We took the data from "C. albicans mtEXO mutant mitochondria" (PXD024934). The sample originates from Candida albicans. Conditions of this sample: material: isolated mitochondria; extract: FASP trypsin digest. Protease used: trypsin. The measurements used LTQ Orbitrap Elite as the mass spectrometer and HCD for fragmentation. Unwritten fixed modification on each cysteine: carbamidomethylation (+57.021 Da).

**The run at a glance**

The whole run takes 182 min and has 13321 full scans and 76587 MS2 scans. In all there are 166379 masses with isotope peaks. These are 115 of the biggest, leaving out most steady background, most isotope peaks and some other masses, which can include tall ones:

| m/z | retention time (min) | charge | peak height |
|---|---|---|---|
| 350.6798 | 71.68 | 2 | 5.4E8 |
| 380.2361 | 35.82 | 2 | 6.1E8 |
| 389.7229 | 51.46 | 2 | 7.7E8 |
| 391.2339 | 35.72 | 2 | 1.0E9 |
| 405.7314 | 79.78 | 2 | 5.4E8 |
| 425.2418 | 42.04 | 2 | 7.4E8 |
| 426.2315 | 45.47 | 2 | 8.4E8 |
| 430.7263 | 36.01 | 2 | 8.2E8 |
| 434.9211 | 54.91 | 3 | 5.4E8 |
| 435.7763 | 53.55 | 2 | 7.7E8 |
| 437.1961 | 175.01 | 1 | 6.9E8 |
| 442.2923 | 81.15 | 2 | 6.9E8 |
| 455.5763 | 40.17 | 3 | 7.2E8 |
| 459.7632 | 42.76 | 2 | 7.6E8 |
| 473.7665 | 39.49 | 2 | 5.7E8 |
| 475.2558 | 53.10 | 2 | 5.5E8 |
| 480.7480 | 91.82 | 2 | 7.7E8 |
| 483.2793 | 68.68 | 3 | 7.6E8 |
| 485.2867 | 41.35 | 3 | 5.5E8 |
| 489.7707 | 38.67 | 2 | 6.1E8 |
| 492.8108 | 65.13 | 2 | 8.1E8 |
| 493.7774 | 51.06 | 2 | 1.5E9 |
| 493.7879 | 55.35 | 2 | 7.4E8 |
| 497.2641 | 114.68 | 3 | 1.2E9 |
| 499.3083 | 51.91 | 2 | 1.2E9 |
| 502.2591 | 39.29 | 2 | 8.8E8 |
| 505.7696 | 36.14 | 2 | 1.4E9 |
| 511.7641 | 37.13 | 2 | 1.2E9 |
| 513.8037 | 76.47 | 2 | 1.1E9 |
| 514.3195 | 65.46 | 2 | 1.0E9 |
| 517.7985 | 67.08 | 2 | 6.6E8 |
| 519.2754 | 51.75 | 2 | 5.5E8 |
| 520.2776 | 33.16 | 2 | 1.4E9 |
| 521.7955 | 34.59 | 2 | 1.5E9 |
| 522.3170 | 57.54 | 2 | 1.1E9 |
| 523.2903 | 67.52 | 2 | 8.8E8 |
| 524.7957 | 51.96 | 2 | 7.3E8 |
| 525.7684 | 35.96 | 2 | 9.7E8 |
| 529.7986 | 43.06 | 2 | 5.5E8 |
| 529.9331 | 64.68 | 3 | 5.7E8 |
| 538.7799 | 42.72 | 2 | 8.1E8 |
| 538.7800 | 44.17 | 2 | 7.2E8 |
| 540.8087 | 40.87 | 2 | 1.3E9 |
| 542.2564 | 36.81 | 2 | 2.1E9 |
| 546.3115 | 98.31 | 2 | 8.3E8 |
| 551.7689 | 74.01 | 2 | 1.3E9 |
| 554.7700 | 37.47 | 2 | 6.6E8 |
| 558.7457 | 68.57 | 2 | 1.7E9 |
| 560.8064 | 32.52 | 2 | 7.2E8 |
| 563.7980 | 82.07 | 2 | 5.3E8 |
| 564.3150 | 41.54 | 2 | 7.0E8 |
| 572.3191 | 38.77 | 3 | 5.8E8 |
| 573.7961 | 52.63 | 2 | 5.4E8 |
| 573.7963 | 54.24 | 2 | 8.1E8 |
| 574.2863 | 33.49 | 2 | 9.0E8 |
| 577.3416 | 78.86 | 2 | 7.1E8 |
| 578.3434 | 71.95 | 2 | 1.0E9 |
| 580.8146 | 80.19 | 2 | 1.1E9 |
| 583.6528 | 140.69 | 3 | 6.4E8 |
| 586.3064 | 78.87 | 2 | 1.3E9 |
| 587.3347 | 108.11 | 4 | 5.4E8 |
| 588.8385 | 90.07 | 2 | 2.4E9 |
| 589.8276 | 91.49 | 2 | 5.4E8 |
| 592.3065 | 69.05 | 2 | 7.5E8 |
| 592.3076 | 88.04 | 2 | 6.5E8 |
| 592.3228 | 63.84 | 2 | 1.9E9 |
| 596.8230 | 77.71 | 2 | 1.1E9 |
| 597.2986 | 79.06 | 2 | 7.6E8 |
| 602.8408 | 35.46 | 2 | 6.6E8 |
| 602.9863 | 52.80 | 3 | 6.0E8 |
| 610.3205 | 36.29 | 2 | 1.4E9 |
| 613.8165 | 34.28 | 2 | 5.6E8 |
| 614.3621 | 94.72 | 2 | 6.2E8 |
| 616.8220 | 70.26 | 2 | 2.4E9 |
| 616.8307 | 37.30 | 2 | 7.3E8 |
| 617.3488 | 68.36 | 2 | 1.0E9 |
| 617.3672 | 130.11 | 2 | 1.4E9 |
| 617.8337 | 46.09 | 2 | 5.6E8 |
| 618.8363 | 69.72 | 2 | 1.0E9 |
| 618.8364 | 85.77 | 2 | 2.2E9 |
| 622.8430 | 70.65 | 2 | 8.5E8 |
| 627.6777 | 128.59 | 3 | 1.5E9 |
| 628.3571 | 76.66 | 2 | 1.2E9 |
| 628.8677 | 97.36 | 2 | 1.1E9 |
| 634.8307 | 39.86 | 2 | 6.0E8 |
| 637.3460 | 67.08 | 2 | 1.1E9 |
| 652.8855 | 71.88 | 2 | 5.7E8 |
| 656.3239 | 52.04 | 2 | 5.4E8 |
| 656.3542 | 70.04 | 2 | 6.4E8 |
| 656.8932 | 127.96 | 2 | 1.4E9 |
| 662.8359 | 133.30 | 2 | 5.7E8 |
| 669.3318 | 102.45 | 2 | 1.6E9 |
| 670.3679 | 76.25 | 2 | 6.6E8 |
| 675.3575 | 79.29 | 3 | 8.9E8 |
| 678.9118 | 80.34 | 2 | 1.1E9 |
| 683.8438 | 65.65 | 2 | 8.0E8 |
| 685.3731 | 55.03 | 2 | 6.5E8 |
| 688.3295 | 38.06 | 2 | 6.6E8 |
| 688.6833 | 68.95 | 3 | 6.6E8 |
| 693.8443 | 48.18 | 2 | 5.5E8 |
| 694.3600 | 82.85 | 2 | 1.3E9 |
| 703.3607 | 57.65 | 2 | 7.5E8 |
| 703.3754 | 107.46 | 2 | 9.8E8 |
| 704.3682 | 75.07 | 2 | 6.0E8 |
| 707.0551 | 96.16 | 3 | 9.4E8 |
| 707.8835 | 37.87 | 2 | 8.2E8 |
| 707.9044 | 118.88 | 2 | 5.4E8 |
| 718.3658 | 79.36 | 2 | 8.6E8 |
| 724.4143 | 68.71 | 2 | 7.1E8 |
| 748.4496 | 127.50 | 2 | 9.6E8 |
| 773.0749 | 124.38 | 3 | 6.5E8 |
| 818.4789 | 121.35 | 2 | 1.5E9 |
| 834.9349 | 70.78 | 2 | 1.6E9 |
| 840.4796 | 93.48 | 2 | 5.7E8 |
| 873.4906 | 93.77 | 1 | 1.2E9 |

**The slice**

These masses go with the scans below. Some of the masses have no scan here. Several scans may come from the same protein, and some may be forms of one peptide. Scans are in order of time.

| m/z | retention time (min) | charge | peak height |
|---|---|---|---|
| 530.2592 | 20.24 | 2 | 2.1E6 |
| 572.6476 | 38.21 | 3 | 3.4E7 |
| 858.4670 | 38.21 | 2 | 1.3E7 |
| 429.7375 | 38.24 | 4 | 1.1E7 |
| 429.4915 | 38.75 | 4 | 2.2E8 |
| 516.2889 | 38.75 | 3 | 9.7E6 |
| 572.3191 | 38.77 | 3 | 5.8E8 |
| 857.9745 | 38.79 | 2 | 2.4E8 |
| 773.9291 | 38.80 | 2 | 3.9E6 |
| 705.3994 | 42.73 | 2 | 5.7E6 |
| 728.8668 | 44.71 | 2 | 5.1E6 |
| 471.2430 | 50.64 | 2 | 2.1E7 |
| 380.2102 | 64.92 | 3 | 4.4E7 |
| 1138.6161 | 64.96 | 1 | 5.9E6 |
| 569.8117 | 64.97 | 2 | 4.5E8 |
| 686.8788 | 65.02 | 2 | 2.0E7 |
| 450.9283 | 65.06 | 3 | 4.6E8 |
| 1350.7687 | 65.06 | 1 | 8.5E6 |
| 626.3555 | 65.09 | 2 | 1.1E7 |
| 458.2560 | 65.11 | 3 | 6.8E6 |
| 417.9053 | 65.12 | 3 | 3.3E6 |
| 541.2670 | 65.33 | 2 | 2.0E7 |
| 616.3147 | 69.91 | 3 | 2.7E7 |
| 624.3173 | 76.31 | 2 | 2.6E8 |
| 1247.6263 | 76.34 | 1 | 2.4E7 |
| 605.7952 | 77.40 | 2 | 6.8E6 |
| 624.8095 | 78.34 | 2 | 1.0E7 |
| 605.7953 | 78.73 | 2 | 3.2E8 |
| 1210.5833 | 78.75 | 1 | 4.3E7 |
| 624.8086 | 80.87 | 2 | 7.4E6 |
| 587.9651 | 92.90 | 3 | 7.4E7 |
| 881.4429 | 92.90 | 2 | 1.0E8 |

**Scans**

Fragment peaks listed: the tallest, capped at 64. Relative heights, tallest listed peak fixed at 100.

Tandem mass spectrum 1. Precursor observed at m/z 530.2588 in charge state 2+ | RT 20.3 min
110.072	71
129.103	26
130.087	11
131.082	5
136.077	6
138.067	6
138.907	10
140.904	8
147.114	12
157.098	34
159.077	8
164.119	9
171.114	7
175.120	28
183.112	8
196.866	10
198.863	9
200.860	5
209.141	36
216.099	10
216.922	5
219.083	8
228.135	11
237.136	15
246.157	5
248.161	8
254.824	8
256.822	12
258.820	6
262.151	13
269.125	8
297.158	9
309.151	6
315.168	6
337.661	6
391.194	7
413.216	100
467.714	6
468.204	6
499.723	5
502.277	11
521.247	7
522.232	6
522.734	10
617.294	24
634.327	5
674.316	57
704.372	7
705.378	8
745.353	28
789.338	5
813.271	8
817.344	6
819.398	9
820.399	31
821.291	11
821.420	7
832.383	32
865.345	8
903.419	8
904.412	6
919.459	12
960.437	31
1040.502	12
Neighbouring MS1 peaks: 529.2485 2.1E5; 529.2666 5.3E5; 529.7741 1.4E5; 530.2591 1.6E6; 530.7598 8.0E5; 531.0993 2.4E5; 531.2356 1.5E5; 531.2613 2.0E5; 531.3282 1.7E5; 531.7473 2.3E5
Peak assignments:
| m/z | ion |
|---|---|
| 175.120 | y1 +R |
| 262.151 | y2 +S |
| 391.194 | y3 +E |
| 617.294 | y5 +PE |
| 309.151 | y5²⁺ |
| 674.316 | y6 +G |
| 337.661 | y6²⁺ |
| 745.353 | y7 +A |
| 832.383 | y8 +S |
| 903.419 | y9 +A |
| 960.437 | y10 +G |
| 157.098 | b2 +VG |
| 228.135 | b3 +A |
| 315.168 | b4 +S |
| 297.158 | b4-H2O |
| 129.103 | a2 |
| 521.247 | p-H2O²⁺ |
| 216.099 | internal-GAS |
Top hit: VGASAGPEESR
Certainty: confident

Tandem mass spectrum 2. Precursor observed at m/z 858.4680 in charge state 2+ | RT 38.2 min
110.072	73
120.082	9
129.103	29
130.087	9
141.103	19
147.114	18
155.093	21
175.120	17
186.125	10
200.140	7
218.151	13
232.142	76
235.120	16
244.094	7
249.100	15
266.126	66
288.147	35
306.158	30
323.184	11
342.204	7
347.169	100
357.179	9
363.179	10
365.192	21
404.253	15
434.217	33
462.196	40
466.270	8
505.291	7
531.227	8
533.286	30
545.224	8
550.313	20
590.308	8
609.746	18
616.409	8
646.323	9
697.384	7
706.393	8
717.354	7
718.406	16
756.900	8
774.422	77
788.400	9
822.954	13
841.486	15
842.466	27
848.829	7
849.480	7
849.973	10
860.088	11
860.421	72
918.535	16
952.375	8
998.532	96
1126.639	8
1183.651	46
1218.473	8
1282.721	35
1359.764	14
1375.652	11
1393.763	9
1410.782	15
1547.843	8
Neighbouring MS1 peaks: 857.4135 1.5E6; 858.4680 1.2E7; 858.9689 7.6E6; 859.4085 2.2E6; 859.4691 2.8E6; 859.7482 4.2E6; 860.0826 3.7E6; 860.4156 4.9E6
Peak assignments:
| m/z | ion |
|---|---|
| 175.120 | y1 +R |
| 232.142 | y2 +G |
| 347.169 | y3 +D |
| 462.196 | y4 +N(deam) |
| 646.323 | y6 +AI |
| 717.354 | y7 +A |
| 788.400 | y8 +A |
| 998.532 | y10 +PI |
| 1126.639 | y11 +K |
| 1183.651 | y12 +G |
| 1282.721 | y13 +V |
| 1410.782 | y14 +Q |
| 1547.843 | y15 +H |
| 774.422 | y15²⁺ |
| 822.954 | y16²⁺ +P |
| 306.158 | b3 +APH |
| 434.217 | b4 +Q |
| 533.286 | b5 +V |
| 590.308 | b6 +G |
| 718.406 | b7 +K |
| 1393.763 | y14-NH3 |
| 697.384 | y14-NH3²⁺ |
| 288.147 | b3-H2O |
| 141.103 | a2 |
| 505.291 | a5 |
| 186.125 | internal-GK |
| 235.120 | internal-PH |
| 266.126 | internal-HQ |
| 363.179 | internal-PHQ |
| 110.072 | Imm-H |
Top hit: APHQVGKPIAAAIN(deam)DGR
Certainty: confident

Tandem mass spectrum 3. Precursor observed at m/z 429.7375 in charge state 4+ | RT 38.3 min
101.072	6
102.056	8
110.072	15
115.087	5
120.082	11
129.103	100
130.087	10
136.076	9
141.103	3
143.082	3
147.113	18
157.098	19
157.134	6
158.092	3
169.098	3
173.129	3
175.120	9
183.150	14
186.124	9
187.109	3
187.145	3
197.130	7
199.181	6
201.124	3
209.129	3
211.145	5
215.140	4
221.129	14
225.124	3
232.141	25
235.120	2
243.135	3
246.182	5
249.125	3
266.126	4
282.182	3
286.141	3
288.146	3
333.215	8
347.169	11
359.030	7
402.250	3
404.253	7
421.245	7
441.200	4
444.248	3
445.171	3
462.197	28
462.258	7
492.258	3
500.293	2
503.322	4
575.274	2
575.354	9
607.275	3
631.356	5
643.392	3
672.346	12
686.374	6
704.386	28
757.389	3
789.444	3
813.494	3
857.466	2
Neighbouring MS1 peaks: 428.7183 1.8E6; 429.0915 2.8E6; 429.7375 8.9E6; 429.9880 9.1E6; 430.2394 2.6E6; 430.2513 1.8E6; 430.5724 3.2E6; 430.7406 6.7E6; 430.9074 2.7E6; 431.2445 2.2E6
The same neutral mass as scan 2, in a different charge state and at about the same time. The peaks in common include scan 2's y1, y2, y3 and y4.
Peak assignments:
| m/z | ion |
|---|---|
| 175.120 | y1 +R |
| 232.141 | y2 +G |
| 347.169 | y3 +D |
| 462.197 | y4 +N(deam) |
| 288.146 | y5²⁺ +I |
| 169.098 | b2 +AP |
| 500.293 | b10²⁺ |
| 158.092 | y1-NH3 |
| 445.171 | y4-NH3 |
| 141.103 | a2 |
| 282.182 | internal-PIA |
| 101.072 | Imm-Q |
| 110.072 | Imm-H |
Top hit: APHQVGKPIAAAIN(deam)DGR
Certainty: probable

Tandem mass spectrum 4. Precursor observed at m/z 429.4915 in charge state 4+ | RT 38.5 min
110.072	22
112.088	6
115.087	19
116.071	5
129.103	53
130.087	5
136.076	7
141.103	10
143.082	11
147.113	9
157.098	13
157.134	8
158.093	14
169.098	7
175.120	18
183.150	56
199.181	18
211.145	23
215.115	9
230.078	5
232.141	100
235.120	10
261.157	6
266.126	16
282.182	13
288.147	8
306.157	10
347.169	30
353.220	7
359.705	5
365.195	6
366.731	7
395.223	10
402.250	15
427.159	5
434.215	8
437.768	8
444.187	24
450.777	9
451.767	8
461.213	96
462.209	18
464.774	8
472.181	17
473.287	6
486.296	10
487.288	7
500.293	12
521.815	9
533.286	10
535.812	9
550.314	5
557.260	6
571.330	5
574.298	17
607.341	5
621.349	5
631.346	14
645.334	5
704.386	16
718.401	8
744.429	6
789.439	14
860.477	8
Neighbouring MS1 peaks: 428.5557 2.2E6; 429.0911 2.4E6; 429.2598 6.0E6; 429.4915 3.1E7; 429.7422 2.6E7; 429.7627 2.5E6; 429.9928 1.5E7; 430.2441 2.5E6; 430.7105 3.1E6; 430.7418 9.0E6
Against scan 3, the neutral mass is about 0.98 Da lighter. The peaks in common include that scan's b2, b10²⁺, y1, y2 and y3. Shifted by that mass: that scan's y4 to 461.213.
Peak assignments:
| m/z | ion |
|---|---|
| 175.120 | y1 +R |
| 232.141 | y2 +G |
| 347.169 | y3 +D |
| 461.213 | y4 +N |
| 574.298 | y5 +I |
| 645.334 | y6 +A |
| 169.098 | b2 +AP |
| 306.157 | b3 +H |
| 434.215 | b4 +Q |
| 533.286 | b5 +V |
| 718.401 | b7 +GK |
| 359.705 | b7²⁺ |
| 464.774 | b9²⁺ +PI |
| 500.293 | b10²⁺ +A |
| 535.812 | b11²⁺ +A |
| 571.330 | b12²⁺ +A |
| 158.093 | y1-NH3 |
| 215.115 | y2-NH3 |
| 444.187 | y4-NH3 |
| 288.147 | b3-H2O |
| 141.103 | a2 |
| 115.087 | internal-AA-CO |
| 129.103 | internal-VG-CO |
| 143.082 | internal-AA |
| 157.098 | internal-VG |
| 183.150 | internal-PI-CO |
| 211.145 | internal-PI |
| 230.078 | internal-ND |
| 235.120 | internal-PH |
| 266.126 | internal-HQ |
| 282.182 | internal-PIA |
| 353.220 | internal-PIAA |
| 365.195 | internal-HQV |
| 110.072 | Imm-H |
| 112.088 | Imm-R-NH3 |
Top hit: APHQVGKPIAAAINDGR
Certainty: confident

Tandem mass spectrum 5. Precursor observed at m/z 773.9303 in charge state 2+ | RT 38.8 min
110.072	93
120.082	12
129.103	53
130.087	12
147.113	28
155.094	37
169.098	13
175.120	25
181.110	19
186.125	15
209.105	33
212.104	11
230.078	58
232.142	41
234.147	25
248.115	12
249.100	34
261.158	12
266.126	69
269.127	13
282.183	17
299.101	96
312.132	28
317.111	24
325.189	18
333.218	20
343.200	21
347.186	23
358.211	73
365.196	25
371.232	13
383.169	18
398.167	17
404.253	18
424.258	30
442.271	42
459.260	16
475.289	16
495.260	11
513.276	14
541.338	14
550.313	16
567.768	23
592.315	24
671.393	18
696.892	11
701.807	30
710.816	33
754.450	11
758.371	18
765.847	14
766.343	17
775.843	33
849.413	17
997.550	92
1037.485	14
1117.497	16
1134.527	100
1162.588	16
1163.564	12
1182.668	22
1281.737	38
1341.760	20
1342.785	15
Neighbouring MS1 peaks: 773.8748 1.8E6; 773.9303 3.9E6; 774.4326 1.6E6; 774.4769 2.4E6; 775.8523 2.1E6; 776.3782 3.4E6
Compared with scan 4, this peptide measures about 168.09 Da lighter. The peaks in common include that scan's y1 and y2. Moved by the same mass: scan 4's b4 to 266.126 (b2 here), b5 to 365.196 (b3 here), b7 to 550.313 (b5 here).
Peak assignments:
| m/z | ion |
|---|---|
| 175.120 | y1 +R |
| 232.142 | y2 +G |
| 997.550 | y10 |
| 1182.668 | y12 +GK |
| 1281.737 | y13 +V |
| 266.126 | b2 +HQ |
| 365.196 | b3 +V |
| 550.313 | b5 +GK |
| 696.892 | y14-NH3²⁺ |
| 248.115 | b2-H2O |
| 249.100 | b2-NH3 |
| 347.186 | b3-H2O |
| 282.183 | internal-PIA |
| 424.258 | internal-PIAAA |
| 110.072 | Imm-H |
Top hit: HQVGKPIAAAINDGR
Certainty: probable

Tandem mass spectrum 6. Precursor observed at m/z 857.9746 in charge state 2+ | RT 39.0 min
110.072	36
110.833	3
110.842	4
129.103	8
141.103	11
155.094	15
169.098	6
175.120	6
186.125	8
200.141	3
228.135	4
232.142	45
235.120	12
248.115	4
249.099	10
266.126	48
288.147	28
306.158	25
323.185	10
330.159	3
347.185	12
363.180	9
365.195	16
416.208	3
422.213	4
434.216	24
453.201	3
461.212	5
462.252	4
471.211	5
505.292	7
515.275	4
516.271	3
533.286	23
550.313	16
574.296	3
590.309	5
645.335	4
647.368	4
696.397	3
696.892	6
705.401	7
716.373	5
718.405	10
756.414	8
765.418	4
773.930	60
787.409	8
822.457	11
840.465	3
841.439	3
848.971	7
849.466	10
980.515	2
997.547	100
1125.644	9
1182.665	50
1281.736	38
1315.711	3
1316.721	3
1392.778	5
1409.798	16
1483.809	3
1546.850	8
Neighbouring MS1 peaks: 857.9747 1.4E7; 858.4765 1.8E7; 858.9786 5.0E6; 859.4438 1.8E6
Same neutral mass as scan 4, in a different charge state and at about the same time. Recurring here: that scan's b4, b5, b7, y1, y2, y4, y5 and y6.
Peak assignments:
| m/z | ion |
|---|---|
| 175.120 | y1 +R |
| 232.142 | y2 +G |
| 461.212 | y4 +ND |
| 574.296 | y5 +I |
| 645.335 | y6 +A |
| 716.373 | y7 +A |
| 787.409 | y8 +A |
| 997.547 | y10 +PI |
| 1125.644 | y11 +K |
| 1182.665 | y12 +G |
| 1281.736 | y13 +V |
| 1409.798 | y14 +Q |
| 705.401 | y14²⁺ |
| 1546.850 | y15 +H |
| 773.930 | y15²⁺ |
| 822.457 | y16²⁺ +P |
| 169.098 | b2 +AP |
| 306.158 | b3 +H |
| 434.216 | b4 +Q |
| 533.286 | b5 +V |
| 590.309 | b6 +G |
| 718.405 | b7 +K |
| 1483.809 | b15 |
| 980.515 | y10-NH3 |
| 1392.778 | y14-NH3 |
| 696.397 | y14-H2O²⁺ |
| 696.892 | y14-NH3²⁺ |
| 765.418 | y15-NH3²⁺ |
| 288.147 | b3-H2O |
| 416.208 | b4-H2O |
| 515.275 | b5-H2O |
| 141.103 | a2 |
| 505.292 | a5 |
| 848.971 | p-H2O²⁺ |
| 849.466 | p-NH3²⁺ |
| 186.125 | internal-GK |
| 200.141 | internal-QV-CO |
| 228.135 | internal-QV |
| 235.120 | internal-PH |
| 266.126 | internal-HQ |
| 363.180 | internal-PHQ |
| 365.195 | internal-HQV |
| 422.213 | internal-HQVG |
| 647.368 | internal-PHQVGK |
| 110.072 | Imm-H |
Top hit: APHQVGKPIAAAINDGR
Certainty: confident

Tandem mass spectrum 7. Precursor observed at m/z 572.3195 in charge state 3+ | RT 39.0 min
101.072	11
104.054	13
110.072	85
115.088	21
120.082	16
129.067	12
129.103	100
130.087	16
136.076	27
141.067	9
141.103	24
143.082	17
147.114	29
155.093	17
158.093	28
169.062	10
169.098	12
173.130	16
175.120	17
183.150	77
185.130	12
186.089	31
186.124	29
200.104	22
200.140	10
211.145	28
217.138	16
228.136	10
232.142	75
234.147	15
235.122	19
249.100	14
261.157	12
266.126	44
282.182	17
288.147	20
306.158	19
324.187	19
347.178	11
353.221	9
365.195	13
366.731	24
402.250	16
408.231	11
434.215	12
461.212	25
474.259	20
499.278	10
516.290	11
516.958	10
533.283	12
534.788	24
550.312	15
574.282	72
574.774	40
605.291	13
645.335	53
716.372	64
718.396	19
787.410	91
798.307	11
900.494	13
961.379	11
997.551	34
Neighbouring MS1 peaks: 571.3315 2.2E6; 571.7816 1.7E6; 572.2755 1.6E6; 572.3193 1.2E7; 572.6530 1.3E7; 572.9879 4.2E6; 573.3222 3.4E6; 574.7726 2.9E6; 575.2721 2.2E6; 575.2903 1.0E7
The same neutral mass as scan 4, in a different charge state. Recurring here: that scan's b3, b4, b5, b7, y1, y2, y4 and y6.
Peak assignments:
| m/z | ion |
|---|---|
| 175.120 | y1 +R |
| 232.142 | y2 +G |
| 461.212 | y4 +ND |
| 645.335 | y6 +AI |
| 716.372 | y7 +A |
| 787.410 | y8 +A |
| 900.494 | y9 +I |
| 997.551 | y10 +P |
| 499.278 | y10²⁺ |
| 516.290 | y15³⁺ |
| 169.098 | b2 +AP |
| 306.158 | b3 +H |
| 434.215 | b4 +Q |
| 533.283 | b5 +V |
| 718.396 | b7 +GK |
| 408.231 | b8²⁺ +P |
| 158.093 | y1-NH3 |
| 288.147 | b3-H2O |
| 141.103 | a2 |
| 282.182 | internal-PIA |
| 353.221 | internal-PIAA |
| 365.195 | internal-HQV |
| 101.072 | Imm-Q |
| 110.072 | Imm-H |
Top hit: APHQVGKPIAAAINDGR
Certainty: confident

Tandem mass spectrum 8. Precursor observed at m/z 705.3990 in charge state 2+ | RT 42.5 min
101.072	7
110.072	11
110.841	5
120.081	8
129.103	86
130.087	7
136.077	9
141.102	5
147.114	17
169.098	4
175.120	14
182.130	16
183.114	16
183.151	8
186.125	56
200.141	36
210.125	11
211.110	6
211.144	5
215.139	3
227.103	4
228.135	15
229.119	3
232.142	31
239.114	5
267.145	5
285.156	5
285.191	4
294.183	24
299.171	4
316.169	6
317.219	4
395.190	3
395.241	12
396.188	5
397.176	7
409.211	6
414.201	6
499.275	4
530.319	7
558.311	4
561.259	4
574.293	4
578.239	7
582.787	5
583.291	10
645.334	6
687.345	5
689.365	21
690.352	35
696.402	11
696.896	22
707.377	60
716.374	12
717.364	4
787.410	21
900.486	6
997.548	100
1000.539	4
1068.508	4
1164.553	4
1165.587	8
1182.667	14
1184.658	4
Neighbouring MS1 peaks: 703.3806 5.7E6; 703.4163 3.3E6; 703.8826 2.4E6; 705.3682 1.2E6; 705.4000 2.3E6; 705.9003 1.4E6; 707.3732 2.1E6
Compared with scan 5, the neutral mass is about 137.06 Da lighter. The peaks in common include that scan's y1, y2, y10 and y12. Moved by the same mass: scan 5's b3 to 228.135 (b2 here).
Peak assignments:
| m/z | ion |
|---|---|
| 175.120 | y1 +R |
| 232.142 | y2 +G |
| 574.293 | y5 +IND |
| 645.334 | y6 +A |
| 716.374 | y7 +A |
| 787.410 | y8 +A |
| 900.486 | y9 +I |
| 997.548 | y10 +P |
| 499.275 | y10²⁺ |
| 1182.667 | y12 +GK |
| 228.135 | b2 +QV |
| 285.156 | b3 +G |
| 210.125 | b2-H2O |
| 211.110 | b2-NH3 |
| 267.145 | b3-H2O |
| 395.241 | b4-H2O |
| 101.072 | a1 |
| 200.141 | a2 |
| 696.402 | p-H2O²⁺ |
| 696.896 | p-NH3²⁺ |
| 285.191 | internal-VGK |
| 299.171 | internal-AIN |
| 414.201 | internal-AIND |
Top hit: QVGKPIAAAINDGR
Certainty: confident

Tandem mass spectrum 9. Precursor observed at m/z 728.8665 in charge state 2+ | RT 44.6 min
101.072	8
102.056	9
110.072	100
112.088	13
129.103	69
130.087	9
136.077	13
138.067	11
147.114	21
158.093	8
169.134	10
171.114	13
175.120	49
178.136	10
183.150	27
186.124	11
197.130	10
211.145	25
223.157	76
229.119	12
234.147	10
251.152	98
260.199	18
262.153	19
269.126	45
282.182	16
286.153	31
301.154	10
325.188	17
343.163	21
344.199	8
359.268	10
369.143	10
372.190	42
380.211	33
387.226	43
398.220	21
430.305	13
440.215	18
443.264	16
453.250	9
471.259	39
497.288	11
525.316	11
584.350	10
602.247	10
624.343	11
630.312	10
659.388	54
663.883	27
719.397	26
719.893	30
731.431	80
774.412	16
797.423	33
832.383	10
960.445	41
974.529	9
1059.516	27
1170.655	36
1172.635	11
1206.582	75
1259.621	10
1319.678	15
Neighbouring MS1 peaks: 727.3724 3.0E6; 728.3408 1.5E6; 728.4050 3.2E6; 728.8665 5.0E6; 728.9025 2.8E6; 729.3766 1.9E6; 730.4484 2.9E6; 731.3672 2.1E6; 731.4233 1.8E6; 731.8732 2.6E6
Against scan 1, the neutral mass is about 397.22 Da heavier. Recurring here: that scan's y1, y2, y8 and y10.
Peak assignments:
| m/z | ion |
|---|---|
| 175.120 | y1 +R |
| 262.153 | y2 +S |
| 832.383 | y8 |
| 960.445 | y10 +GA |
| 1059.516 | y11 +V |
| 1206.582 | y12 +F |
| 1319.678 | y13 +L |
| 251.152 | b2 +HL |
| 398.220 | b3 +F |
| 497.288 | b4 +V |
| 158.093 | y1-NH3 |
| 380.211 | b3-H2O |
| 223.157 | a2 |
| 102.056 | Imm-E |
| 110.072 | Imm-H |
| 112.088 | Imm-R-NH3 |
Top hit: HLFVGASAGPEESR
Certainty: confident

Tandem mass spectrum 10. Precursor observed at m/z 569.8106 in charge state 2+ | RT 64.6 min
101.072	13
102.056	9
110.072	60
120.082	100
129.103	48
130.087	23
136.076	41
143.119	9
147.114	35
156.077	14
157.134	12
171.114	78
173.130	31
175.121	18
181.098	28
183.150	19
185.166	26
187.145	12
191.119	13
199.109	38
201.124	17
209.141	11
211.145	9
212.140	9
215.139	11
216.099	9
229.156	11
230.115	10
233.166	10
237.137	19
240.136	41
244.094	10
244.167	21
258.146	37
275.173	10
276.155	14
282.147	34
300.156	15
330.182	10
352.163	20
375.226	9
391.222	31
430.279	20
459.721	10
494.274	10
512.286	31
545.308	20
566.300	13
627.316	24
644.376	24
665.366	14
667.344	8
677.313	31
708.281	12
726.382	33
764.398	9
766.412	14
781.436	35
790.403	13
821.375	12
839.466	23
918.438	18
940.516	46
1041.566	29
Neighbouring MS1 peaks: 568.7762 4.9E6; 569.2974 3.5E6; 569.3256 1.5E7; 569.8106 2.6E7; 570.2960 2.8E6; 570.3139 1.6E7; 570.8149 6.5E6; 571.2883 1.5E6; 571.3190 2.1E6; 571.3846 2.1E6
Peak assignments:
| m/z | ion |
|---|---|
| 147.114 | y1 +K |
| 276.155 | y2 +E |
| 375.226 | y3 +V |
| 512.286 | y4 +H |
| 627.316 | y5 +D |
| 726.382 | y6 +V |
| 839.466 | y7 +L |
| 940.516 | y8 +T |
| 1041.566 | y9 +T |
| 199.109 | b2 +PT |
| 300.156 | b3 +T |
| 764.398 | b7 |
| 129.103 | y1-H2O |
| 130.087 | y1-NH3 |
| 258.146 | y2-H2O |
| 494.274 | y4-H2O |
| 181.098 | b2-H2O |
| 282.147 | b3-H2O |
| 171.114 | a2 |
| 352.163 | internal-VDH |
| 102.056 | Imm-E |
| 110.072 | Imm-H |
Top hit: PTTLVDHVEK
Certainty: confident

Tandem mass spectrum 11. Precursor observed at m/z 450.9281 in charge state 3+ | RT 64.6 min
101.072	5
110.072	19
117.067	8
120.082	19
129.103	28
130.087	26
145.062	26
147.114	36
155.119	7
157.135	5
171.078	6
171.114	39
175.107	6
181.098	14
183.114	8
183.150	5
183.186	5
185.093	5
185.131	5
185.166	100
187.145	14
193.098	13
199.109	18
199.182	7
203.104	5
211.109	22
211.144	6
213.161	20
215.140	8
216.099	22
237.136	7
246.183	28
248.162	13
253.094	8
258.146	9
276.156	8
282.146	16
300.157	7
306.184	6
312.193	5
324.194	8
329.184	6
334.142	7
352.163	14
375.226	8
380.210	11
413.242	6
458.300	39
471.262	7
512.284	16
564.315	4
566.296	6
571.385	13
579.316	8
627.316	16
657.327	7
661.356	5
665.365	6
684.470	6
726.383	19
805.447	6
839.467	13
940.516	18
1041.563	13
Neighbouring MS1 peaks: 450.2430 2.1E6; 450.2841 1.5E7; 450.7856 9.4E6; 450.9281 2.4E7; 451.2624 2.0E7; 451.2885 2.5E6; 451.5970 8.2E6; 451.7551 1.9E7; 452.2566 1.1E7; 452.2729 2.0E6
Relative to scan 10, the neutral mass is about 212.16 Da heavier. Shared peaks include that scan's y2, y3, y4, y5, y6, y7, y8 and y9.
Peak assignments:
| m/z | ion |
|---|---|
| 147.114 | y1 +K |
| 276.156 | y2 +E |
| 375.226 | y3 +V |
| 512.284 | y4 +H |
| 627.316 | y5 +D |
| 726.383 | y6 +V |
| 839.467 | y7 +L |
| 940.516 | y8 +T |
| 1041.563 | y9 +T |
| 380.210 | y10³⁺ +P |
| 213.161 | b2 +VI |
| 129.103 | y1-H2O |
| 130.087 | y1-NH3 |
| 258.146 | y2-H2O |
| 185.166 | a2 |
| 282.146 | internal-PTT-H2O |
| 300.157 | internal-PTT |
| 312.193 | internal-IPT |
| 352.163 | internal-VDH |
| 413.242 | internal-IPTT |
| 110.072 | Imm-H |
Top hit: VIPTTLVDHVEK
Certainty: confident
Probable second peptide in the scan: SGALIPLTK (2+, m/z 450.28): b2 145.062, b3 216.099, y2 248.162, b4 329.184, y4 458.300, y5 571.385, y6 684.470

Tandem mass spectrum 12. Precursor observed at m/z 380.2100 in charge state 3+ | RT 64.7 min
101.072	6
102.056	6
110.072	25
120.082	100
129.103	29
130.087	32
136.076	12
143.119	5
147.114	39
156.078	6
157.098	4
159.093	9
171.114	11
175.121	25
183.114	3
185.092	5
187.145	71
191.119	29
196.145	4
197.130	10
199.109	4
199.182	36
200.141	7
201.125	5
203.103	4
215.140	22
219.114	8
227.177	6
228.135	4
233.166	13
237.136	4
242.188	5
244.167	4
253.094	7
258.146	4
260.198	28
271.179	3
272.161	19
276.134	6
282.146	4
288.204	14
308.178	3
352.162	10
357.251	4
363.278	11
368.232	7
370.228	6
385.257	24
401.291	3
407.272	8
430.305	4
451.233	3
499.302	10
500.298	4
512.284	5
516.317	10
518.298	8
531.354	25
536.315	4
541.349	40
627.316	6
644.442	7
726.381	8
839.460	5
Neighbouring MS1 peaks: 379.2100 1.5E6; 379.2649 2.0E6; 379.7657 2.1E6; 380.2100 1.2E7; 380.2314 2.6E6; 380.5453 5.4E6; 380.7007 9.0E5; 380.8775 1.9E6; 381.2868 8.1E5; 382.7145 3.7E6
The same neutral mass as scan 10, in a different charge state and at about the same time. Shared peaks include scan 10's b2, y1, y4, y5, y6 and y7.
Peak assignments:
| m/z | ion |
|---|---|
| 147.114 | y1 +K |
| 512.284 | y4 +HVE |
| 627.316 | y5 +D |
| 726.381 | y6 +V |
| 839.460 | y7 +L |
| 199.109 | b2 +PT |
| 129.103 | y1-H2O |
| 130.087 | y1-NH3 |
| 258.146 | y2-H2O |
| 282.146 | b3-H2O |
| 171.114 | a2 |
| 272.161 | a3 |
| 102.056 | Imm-E |
| 110.072 | Imm-H |
Top hit: PTTLVDHVEK
Certainty: confident

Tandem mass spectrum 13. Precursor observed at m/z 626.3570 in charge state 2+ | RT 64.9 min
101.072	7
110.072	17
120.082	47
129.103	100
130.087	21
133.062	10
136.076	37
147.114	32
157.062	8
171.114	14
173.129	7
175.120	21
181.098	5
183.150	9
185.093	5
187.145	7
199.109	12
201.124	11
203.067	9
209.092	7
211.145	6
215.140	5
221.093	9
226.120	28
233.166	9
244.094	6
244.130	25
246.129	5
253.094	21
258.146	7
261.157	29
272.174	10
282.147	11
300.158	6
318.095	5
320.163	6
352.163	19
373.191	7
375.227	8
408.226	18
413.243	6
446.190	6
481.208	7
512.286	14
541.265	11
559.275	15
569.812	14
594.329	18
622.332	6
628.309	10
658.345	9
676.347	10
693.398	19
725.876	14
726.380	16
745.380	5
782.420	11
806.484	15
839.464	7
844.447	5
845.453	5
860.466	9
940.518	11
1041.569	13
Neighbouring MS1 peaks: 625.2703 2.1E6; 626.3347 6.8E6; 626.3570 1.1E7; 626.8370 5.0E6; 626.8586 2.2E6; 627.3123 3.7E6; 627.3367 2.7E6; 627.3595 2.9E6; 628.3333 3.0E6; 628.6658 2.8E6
Against scan 11, this peptide measures about 99.06 Da lighter. The two peak together, so the shorter may have broken off the longer in the ion source. Recurring here: that scan's y1, y3, y4, y6, y7, y8 and y9.
Peak assignments:
| m/z | ion |
|---|---|
| 147.114 | y1 +K |
| 375.227 | y3 +VE |
| 512.286 | y4 +H |
| 726.380 | y6 +VD |
| 839.464 | y7 +L |
| 940.518 | y8 +T |
| 1041.569 | y9 +T |
| 569.812 | y10²⁺ +P |
| 211.145 | b2 +IP |
| 413.243 | b4 +TT |
| 129.103 | y1-H2O |
| 130.087 | y1-NH3 |
| 258.146 | y2-H2O |
| 183.150 | a2 |
| 282.147 | internal-PTT-H2O |
| 300.158 | internal-PTT |
| 352.163 | internal-VDH |
| 481.208 | internal-DHVE |
| 110.072 | Imm-H |
Top hit: IPTTLVDHVEK
Certainty: confident

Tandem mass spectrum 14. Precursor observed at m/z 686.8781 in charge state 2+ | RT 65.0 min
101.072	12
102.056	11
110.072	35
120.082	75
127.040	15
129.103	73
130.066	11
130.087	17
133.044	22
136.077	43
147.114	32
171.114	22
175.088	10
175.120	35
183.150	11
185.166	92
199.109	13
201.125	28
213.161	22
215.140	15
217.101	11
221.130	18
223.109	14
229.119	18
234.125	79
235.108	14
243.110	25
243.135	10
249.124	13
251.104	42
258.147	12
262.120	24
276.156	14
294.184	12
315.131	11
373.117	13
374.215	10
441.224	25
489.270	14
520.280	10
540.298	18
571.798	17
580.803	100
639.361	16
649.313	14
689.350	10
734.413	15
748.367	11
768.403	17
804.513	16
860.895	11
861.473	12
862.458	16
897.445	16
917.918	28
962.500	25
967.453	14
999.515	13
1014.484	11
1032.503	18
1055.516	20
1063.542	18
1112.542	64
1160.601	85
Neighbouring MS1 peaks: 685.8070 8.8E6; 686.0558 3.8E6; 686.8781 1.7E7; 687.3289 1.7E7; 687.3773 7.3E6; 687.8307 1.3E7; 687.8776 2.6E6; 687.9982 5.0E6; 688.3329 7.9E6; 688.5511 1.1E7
Compared with scan 11, this peptide measures about 21.98 Da heavier. The peaks in common include that scan's b2, y1 and y2. Moved by the same mass: that scan's y6 to 748.367, y8 to 962.500, y9 to 1063.542.
Peak assignments:
| m/z | ion |
|---|---|
| 147.114 | y1 +K |
| 276.156 | y2 +E |
| 748.367 | y6 |
| 962.500 | y8 +TL |
| 1063.542 | y9 +T |
| 1160.601 | y10 +P |
| 580.803 | y10²⁺ |
| 213.161 | b2 +VI |
| 861.473 | b8 |
| 129.103 | y1-H2O |
| 130.087 | y1-NH3 |
| 258.147 | y2-H2O |
| 571.798 | y10-H2O²⁺ |
| 540.298 | b10-H2O²⁺ |
| 185.166 | a2 |
| 102.056 | Imm-E |
| 110.072 | Imm-H |
Top hit: VIPTTLVDHVEK + a sodium ion in place of a proton (+21.982 Da) (site open)
Certainty: probable

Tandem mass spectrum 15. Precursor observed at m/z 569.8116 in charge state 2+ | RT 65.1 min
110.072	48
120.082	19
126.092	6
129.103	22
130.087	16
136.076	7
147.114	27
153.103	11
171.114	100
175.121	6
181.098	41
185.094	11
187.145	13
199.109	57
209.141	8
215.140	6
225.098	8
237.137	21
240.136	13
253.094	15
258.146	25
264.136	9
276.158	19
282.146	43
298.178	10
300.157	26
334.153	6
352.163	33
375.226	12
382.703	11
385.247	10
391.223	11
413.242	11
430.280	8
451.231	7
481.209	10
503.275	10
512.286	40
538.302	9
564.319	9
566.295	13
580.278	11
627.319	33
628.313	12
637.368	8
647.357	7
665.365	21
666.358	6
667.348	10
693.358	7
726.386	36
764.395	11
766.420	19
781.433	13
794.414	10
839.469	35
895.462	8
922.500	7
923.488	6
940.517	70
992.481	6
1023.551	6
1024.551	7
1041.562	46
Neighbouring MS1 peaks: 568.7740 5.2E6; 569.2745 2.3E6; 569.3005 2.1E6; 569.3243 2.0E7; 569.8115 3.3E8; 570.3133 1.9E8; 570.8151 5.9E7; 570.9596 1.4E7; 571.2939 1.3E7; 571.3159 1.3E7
The same neutral mass as scan 12, at another charge and at about the same time. Shared peaks include scan 12's b2, y1, y4, y5, y6 and y7.
Peak assignments:
| m/z | ion |
|---|---|
| 147.114 | y1 +K |
| 276.158 | y2 +E |
| 375.226 | y3 +V |
| 512.286 | y4 +H |
| 627.319 | y5 +D |
| 726.386 | y6 +V |
| 839.469 | y7 +L |
| 940.517 | y8 +T |
| 1041.562 | y9 +T |
| 199.109 | b2 +PT |
| 300.157 | b3 +T |
| 413.242 | b4 +L |
| 764.395 | b7 +VDH |
| 382.703 | b7²⁺ |
| 129.103 | y1-H2O |
| 130.087 | y1-NH3 |
| 258.146 | y2-H2O |
| 922.500 | y8-H2O |
| 923.488 | y8-NH3 |
| 1023.551 | y9-H2O |
| 181.098 | b2-H2O |
| 282.146 | b3-H2O |
| 171.114 | a2 |
| 385.247 | a4 |
| 187.145 | internal-TL-CO |
| 209.141 | internal-HV-CO |
| 215.140 | internal-TL |
| 225.098 | internal-DH-CO |
| 237.137 | internal-HV |
| 253.094 | internal-DH |
| 352.163 | internal-VDH |
| 451.231 | internal-VDHV |
| 481.209 | internal-DHVE |
| 110.072 | Imm-H |
| 1024.551 | y9-H2O+i |
Top hit: PTTLVDHVEK
Certainty: confident

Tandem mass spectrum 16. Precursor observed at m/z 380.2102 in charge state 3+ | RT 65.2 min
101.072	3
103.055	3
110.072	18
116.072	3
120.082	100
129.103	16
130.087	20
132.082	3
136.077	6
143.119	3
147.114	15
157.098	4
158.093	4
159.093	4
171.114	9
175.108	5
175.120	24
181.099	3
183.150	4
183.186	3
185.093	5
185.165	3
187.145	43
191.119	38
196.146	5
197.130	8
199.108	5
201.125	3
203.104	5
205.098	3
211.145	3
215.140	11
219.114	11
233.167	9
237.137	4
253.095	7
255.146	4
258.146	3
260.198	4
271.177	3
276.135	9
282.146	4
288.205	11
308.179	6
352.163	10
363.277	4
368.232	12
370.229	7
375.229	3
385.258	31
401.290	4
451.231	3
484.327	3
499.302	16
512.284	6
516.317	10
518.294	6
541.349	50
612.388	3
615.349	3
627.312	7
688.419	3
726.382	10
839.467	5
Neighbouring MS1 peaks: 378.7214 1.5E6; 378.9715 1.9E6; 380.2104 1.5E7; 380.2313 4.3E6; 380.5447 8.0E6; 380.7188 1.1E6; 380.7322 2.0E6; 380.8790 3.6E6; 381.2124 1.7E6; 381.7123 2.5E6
Same neutral mass as scan 15, at another charge and at about the same time. The peaks in common include scan 15's b2, y1, y3, y4, y5, y6 and y7.
Peak assignments:
| m/z | ion |
|---|---|
| 147.114 | y1 +K |
| 375.229 | y3 +VE |
| 512.284 | y4 +H |
| 627.312 | y5 +D |
| 726.382 | y6 +V |
| 839.467 | y7 +L |
| 199.108 | b2 +PT |
| 129.103 | y1-H2O |
| 130.087 | y1-NH3 |
| 258.146 | y2-H2O |
| 181.099 | b2-H2O |
| 282.146 | b3-H2O |
| 171.114 | a2 |
| 110.072 | Imm-H |
Top hit: PTTLVDHVEK
Certainty: confident

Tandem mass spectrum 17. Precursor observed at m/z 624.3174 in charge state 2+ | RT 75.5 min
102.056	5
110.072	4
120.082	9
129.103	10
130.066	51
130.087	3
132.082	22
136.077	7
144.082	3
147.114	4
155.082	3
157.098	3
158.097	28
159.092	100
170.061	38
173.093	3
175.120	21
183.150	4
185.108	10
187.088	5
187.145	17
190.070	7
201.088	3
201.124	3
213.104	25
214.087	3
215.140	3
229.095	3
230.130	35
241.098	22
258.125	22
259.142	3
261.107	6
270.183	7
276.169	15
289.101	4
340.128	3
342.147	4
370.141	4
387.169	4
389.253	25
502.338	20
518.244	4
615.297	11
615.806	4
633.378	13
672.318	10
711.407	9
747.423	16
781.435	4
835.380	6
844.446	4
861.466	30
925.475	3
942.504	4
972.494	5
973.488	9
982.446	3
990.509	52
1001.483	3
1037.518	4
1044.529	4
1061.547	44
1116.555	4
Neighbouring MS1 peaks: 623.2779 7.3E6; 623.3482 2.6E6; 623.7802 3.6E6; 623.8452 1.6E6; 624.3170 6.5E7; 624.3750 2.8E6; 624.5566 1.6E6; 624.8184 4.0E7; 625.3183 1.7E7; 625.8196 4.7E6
Peak assignments:
| m/z | ion |
|---|---|
| 175.120 | y1 +R |
| 276.169 | y2 +T |
| 389.253 | y3 +L |
| 502.338 | y4 +I |
| 633.378 | y5 +M |
| 747.423 | y6 +N |
| 861.466 | y7 +N |
| 990.509 | y8 +E |
| 1061.547 | y9 +A |
| 258.125 | b2 +WA |
| 387.169 | b3 +E |
| 259.142 | y2-NH3 |
| 844.446 | y7-NH3 |
| 972.494 | y8-H2O |
| 973.488 | y8-NH3 |
| 1044.529 | y9-NH3 |
| 230.130 | a2 |
| 615.806 | p-NH3²⁺ |
| 173.093 | internal-AE-CO |
| 187.145 | internal-LT-CO |
| 201.088 | internal-AE |
| 215.140 | internal-LT |
| 229.095 | internal-NN |
| 102.056 | Imm-E |
| 159.092 | Imm-W |
Top hit: WAENNMILTR
Certainty: confident

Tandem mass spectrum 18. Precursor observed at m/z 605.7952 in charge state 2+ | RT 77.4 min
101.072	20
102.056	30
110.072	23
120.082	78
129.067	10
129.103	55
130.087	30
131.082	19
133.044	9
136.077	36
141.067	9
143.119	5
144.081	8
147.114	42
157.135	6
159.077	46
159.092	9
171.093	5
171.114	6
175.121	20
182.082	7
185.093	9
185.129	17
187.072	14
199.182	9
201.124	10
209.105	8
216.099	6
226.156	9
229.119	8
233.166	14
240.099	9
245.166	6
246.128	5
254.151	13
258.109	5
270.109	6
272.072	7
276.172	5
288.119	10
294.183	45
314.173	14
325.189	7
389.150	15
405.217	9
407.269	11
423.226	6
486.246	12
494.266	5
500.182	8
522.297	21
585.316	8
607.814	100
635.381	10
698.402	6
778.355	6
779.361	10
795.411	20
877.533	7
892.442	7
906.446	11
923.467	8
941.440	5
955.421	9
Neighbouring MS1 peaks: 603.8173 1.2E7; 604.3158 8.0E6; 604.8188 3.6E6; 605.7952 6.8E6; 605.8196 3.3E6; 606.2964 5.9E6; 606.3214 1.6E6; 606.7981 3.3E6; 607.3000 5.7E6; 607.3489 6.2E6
Peak assignments:
| m/z | ion |
|---|---|
| 147.114 | y1 +K |
| 294.183 | y2 +F |
| 407.269 | y3 +L |
| 522.297 | y4 +D |
| 635.381 | y5 +I |
| 795.411 | y6 +C |
| 923.467 | y7 +Q |
| 159.077 | b2 +TG |
| 288.119 | b3 +E |
| 129.103 | y1-H2O |
| 130.087 | y1-NH3 |
| 276.172 | y2-H2O |
| 906.446 | y7-NH3 |
| 141.067 | b2-H2O |
| 270.109 | b3-H2O |
| 131.082 | a2 |
| 389.150 | internal-CID |
| 101.072 | Imm-Q |
| 102.056 | Imm-E |
| 120.082 | Imm-F |
| 133.044 | Imm-C(cam) |
Top hit: TGEQCIDLFK
Certainty: confident

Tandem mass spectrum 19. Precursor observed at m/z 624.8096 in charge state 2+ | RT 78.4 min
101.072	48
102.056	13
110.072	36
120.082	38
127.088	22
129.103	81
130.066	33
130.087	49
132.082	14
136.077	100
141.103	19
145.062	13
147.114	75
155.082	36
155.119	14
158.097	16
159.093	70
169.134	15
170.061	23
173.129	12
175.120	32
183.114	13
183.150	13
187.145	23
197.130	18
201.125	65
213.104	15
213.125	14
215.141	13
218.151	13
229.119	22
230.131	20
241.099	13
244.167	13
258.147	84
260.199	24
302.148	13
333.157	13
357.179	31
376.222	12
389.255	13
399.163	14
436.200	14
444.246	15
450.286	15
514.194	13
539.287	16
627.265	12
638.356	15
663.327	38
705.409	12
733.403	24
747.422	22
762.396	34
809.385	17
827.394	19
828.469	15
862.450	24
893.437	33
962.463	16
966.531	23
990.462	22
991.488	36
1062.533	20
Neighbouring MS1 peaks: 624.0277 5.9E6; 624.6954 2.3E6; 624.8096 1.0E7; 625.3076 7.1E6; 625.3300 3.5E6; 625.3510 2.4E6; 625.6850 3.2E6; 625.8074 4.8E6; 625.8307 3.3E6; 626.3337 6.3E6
Compared with scan 17, the neutral mass is about 0.98 Da heavier. The peaks in common include that scan's y1, y3 and y6. Shifted by that mass: scan 17's y7 to 862.450, y8 to 991.488, y9 to 1062.533.
Peak assignments:
| m/z | ion |
|---|---|
| 175.120 | y1 +R |
| 389.255 | y3 +LT |
| 747.422 | y6 +NMI |
| 862.450 | y7 +N(deam) |
| 991.488 | y8 +E |
| 1062.533 | y9 +A |
| 230.131 | a2 |
| 102.056 | Imm-E |
| 159.093 | Imm-W |
Top hit: WAEN(deam)NMILTR
Certainty: probable

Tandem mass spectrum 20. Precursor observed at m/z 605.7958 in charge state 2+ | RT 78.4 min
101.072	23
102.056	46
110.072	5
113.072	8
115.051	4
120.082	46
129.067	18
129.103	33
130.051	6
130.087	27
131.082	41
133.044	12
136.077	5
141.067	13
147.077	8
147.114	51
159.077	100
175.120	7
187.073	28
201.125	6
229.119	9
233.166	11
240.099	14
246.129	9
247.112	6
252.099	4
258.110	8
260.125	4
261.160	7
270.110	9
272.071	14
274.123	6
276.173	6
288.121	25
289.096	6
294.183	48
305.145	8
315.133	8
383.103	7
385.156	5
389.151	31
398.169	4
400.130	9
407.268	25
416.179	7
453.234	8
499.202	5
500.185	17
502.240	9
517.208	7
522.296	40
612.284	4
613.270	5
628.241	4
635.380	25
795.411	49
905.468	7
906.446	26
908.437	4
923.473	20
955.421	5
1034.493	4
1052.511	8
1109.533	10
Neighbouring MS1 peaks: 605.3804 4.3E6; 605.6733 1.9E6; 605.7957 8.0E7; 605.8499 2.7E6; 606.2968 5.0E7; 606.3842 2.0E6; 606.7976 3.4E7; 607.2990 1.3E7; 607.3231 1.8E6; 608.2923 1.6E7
The same precursor as scan 18. Recurring here: that scan's b3, y1, y2, y3, y4, y5, y6 and y7.
Peak assignments:
| m/z | ion |
|---|---|
| 147.114 | y1 +K |
| 294.183 | y2 +F |
| 407.268 | y3 +L |
| 522.296 | y4 +D |
| 635.380 | y5 +I |
| 795.411 | y6 +C |
| 923.473 | y7 +Q |
| 1052.511 | y8 +E |
| 1109.533 | y9 +G |
| 159.077 | b2 +TG |
| 288.121 | b3 +E |
| 416.179 | b4 +Q |
| 129.103 | y1-H2O |
| 130.087 | y1-NH3 |
| 276.173 | y2-H2O |
| 905.468 | y7-H2O |
| 906.446 | y7-NH3 |
| 453.234 | y7-H2O²⁺ |
| 141.067 | b2-H2O |
| 270.110 | b3-H2O |
| 398.169 | b4-H2O |
| 131.082 | a2 |
| 260.125 | a3 |
| 187.073 | internal-GE |
| 201.125 | internal-ID-CO |
| 229.119 | internal-ID |
| 233.166 | internal-LF-CO |
| 240.099 | internal-EQ-H2O |
| 246.129 | internal-CI-CO |
| 258.110 | internal-EQ |
| 261.160 | internal-LF |
| 274.123 | internal-CI |
| 289.096 | internal-QC |
| 315.133 | internal-GEQ |
| 389.151 | internal-CID |
| 502.240 | internal-CIDL |
| 517.208 | internal-QCID |
| 101.072 | Imm-Q |
| 102.056 | Imm-E |
| 120.082 | Imm-F |
| 133.044 | Imm-C(cam) |
Top hit: TGEQCIDLFK
Certainty: confident

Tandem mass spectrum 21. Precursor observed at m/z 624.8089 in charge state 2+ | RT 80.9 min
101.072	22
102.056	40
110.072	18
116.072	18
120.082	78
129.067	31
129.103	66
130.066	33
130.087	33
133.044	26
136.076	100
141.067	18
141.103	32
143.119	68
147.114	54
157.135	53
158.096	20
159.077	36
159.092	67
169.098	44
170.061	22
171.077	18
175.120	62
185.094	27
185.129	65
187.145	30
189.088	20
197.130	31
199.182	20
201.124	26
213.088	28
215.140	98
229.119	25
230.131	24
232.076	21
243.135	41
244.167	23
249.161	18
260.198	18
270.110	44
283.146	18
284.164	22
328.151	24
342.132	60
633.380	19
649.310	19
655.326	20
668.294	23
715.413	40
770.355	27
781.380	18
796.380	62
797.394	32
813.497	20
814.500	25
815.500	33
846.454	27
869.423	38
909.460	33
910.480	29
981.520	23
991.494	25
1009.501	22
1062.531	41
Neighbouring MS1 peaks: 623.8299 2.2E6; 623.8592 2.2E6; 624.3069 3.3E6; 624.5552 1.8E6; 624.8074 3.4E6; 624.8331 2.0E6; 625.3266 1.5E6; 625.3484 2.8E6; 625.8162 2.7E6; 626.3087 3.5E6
Peak assignments:
| m/z | ion |
|---|---|
| 175.120 | y1 +R |
| 633.380 | y5 |
| 991.494 | y8 +ENN(deam) |
| 1062.531 | y9 +A |
| 230.131 | a2 |
| 102.056 | Imm-E |
| 159.092 | Imm-W |
Top hit: WAENN(deam)MILTR
Certainty: possible
Alternative assignments: WAEN(deam)NMILTR (unlikely)
Same sequence; the site is what is uncertain.

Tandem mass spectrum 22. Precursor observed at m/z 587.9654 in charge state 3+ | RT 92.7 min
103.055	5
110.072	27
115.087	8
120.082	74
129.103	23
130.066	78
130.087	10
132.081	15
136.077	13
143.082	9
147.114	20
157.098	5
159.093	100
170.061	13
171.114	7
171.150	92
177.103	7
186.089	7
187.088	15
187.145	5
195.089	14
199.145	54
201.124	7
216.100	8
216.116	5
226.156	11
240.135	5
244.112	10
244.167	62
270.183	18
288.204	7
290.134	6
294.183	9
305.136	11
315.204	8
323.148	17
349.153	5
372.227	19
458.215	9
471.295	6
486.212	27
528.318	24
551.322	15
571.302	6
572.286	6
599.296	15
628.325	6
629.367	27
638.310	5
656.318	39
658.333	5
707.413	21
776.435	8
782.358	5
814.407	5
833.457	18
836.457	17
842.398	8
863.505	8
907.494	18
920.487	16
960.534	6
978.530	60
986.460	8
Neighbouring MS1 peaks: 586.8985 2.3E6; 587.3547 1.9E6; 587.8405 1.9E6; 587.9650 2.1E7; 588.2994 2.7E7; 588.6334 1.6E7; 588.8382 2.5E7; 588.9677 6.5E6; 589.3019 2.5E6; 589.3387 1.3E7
Peak assignments:
| m/z | ion |
|---|---|
| 147.114 | y1 +K |
| 244.167 | y2 +P |
| 315.204 | y3 +A |
| 372.227 | y4 +G |
| 471.295 | y5 +V |
| 528.318 | y6 +G |
| 629.367 | y7 +T |
| 776.435 | y8 +F |
| 833.457 | y9 +G |
| 920.487 | y10 +S |
| 195.089 | b2 +HG |
| 323.148 | b3 +Q |
| 486.212 | b4 +Y |
| 599.296 | b5 +L |
| 656.318 | b6 +G |
| 842.398 | b7 +W |
| 986.460 | b9 +SG |
| 129.103 | y1-H2O |
| 130.087 | y1-NH3 |
| 226.156 | y2-H2O |
| 305.136 | b3-H2O |
| 638.310 | b6-H2O |
| 458.215 | a4 |
| 571.302 | a5 |
| 628.325 | a6 |
| 814.407 | a7 |
| 157.098 | internal-GV |
| 171.114 | internal-LG |
| 186.089 | internal-GQ |
| 216.116 | internal-GW-CO |
| 244.112 | internal-GW |
| 349.153 | internal-GQY |
| 110.072 | Imm-H |
| 120.082 | Imm-F |
| 136.077 | Imm-Y |
| 159.093 | Imm-W |
Top hit: HGQYLGWSGFTGVGAPK
Certainty: confident
Probable second peptide in the scan: VVAAEGVGSLFK (2+, m/z 588.84): b2 199.145, b3 270.183, y2 294.183, y5 551.322, y7 707.413, y8 836.457, y9 907.494, y10 978.530

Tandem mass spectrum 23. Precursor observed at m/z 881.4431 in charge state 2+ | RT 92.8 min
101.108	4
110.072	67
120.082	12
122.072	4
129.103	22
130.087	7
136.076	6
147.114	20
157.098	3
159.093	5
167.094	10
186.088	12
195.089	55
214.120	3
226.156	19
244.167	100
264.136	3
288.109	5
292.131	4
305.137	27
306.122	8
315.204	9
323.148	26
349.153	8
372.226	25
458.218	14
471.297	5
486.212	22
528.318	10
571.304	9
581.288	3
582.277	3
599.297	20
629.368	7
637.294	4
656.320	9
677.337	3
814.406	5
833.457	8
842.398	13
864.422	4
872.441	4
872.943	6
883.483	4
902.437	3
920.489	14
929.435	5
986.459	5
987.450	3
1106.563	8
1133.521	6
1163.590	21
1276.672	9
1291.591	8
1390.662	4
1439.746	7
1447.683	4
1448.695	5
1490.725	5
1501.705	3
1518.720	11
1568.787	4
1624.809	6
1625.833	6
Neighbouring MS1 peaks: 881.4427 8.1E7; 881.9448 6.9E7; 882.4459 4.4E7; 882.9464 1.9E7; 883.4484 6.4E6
The same neutral mass as scan 22, at another charge and at about the same time. Shared peaks include that scan's y2, y3, y4, y5, y6, y7, y9 and y10.
Peak assignments:
| m/z | ion |
|---|---|
| 147.114 | y1 +K |
| 244.167 | y2 +P |
| 315.204 | y3 +A |
| 372.226 | y4 +G |
| 471.297 | y5 +V |
| 528.318 | y6 +G |
| 629.368 | y7 +T |
| 833.457 | y9 +GF |
| 920.489 | y10 +S |
| 1106.563 | y11 +W |
| 1163.590 | y12 +G |
| 1276.672 | y13 +L |
| 1439.746 | y14 +Y |
| 1624.809 | y16 +GQ |
| 195.089 | b2 +HG |
| 323.148 | b3 +Q |
| 486.212 | b4 +Y |
| 599.297 | b5 +L |
| 656.320 | b6 +G |
| 842.398 | b7 +W |
| 929.435 | b8 +S |
| 986.459 | b9 +G |
| 1133.521 | b10 +F |
| 1291.591 | b12 +TG |
| 1390.662 | b13 +V |
| 1447.683 | b14 +G |
| 1518.720 | b15 +A |
| 129.103 | y1-H2O |
| 130.087 | y1-NH3 |
| 226.156 | y2-H2O |
| 305.137 | b3-H2O |
| 306.122 | b3-NH3 |
| 581.288 | b5-H2O |
| 582.277 | b5-NH3 |
| 637.294 | b12-H2O²⁺ |
| 1501.705 | b15-NH3 |
| 167.094 | a2 |
| 458.218 | a4 |
| 571.304 | a5 |
| 814.406 | a7 |
| 1490.725 | a15 |
| 872.441 | p-H2O²⁺ |
| 157.098 | internal-GV |
| 186.088 | internal-GQ |
| 214.120 | internal-GVG |
| 264.136 | internal-QY-CO |
| 292.131 | internal-QY |
| 349.153 | internal-GQY |
| 101.108 | Imm-K |
| 110.072 | Imm-H |
| 120.082 | Imm-F |
| 136.076 | Imm-Y |
| 159.093 | Imm-W |
| 872.943 | p-H2O²⁺+i |
| 1448.695 | b14+i |
Top hit: HGQYLGWSGFTGVGAPK
Certainty: confident

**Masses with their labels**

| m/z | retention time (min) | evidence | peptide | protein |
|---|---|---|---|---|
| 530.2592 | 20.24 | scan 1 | VGASAGPEESR | ACH1 |
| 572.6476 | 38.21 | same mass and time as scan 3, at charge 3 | APHQVGKPIAAAIN(deam)DGR | ACH1 |
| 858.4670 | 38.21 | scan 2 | APHQVGKPIAAAIN(deam)DGR | ACH1 |
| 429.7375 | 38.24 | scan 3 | APHQVGKPIAAAIN(deam)DGR | ACH1 |
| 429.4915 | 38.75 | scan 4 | APHQVGKPIAAAINDGR | ACH1 |
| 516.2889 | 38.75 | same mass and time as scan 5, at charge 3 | HQVGKPIAAAINDGR | ACH1 |
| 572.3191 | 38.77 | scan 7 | APHQVGKPIAAAINDGR | ACH1 |
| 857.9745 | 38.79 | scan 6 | APHQVGKPIAAAINDGR | ACH1 |
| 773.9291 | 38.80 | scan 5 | HQVGKPIAAAINDGR | ACH1 |
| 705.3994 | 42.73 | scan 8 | QVGKPIAAAINDGR | ACH1 |
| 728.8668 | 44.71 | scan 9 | HLFVGASAGPEESR | ACH1 |
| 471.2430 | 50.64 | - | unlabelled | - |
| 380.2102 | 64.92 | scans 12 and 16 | PTTLVDHVEK | ACH1 |
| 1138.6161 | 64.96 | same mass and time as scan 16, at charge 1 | PTTLVDHVEK | ACH1 |
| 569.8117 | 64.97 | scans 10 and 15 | PTTLVDHVEK | ACH1 |
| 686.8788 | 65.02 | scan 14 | VIPTTLVDHVEK plus a sodium ion in place of a proton (+21.982 Da), site not determined | ACH1 |
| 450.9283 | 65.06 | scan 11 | VIPTTLVDHVEK | ACH1 |
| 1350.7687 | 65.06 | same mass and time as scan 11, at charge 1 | VIPTTLVDHVEK | ACH1 |
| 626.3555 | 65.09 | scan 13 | IPTTLVDHVEK | ACH1 |
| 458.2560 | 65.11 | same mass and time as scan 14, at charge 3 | VIPTTLVDHVEK plus a sodium ion in place of a proton (+21.982 Da), site not determined | ACH1 |
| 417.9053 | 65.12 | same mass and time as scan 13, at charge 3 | IPTTLVDHVEK | ACH1 |
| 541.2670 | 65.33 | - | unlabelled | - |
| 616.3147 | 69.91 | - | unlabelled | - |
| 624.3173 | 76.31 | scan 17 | WAENNMILTR | ACH1 |
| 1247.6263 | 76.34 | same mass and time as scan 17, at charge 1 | WAENNMILTR | ACH1 |
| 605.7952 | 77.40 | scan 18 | TGEQCIDLFK | ACH1 |
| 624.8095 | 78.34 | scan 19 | WAEN(deam)NMILTR | ACH1 |
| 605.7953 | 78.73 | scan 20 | TGEQCIDLFK | ACH1 |
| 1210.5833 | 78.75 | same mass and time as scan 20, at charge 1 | TGEQCIDLFK | ACH1 |
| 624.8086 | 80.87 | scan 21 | WAENN(deam)MILTR (only a guess) | ACH1, if the peptide is right |
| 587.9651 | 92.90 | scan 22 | HGQYLGWSGFTGVGAPK | ACH1 |
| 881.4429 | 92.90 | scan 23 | HGQYLGWSGFTGVGAPK | ACH1 |

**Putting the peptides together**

- Scans 1, 2, 3, 4, 5, 6, 7, 8, 9, 10, 11, 12, 13, 14, 15, 16, 17, 18, 19, 20, 22 and 23: 11 peptides of Acetyl-CoA hydrolase (ACH1, P83773). These scans cover residues 20-58 and 68-108 of its 524 residues. Scan 21 may belong here too.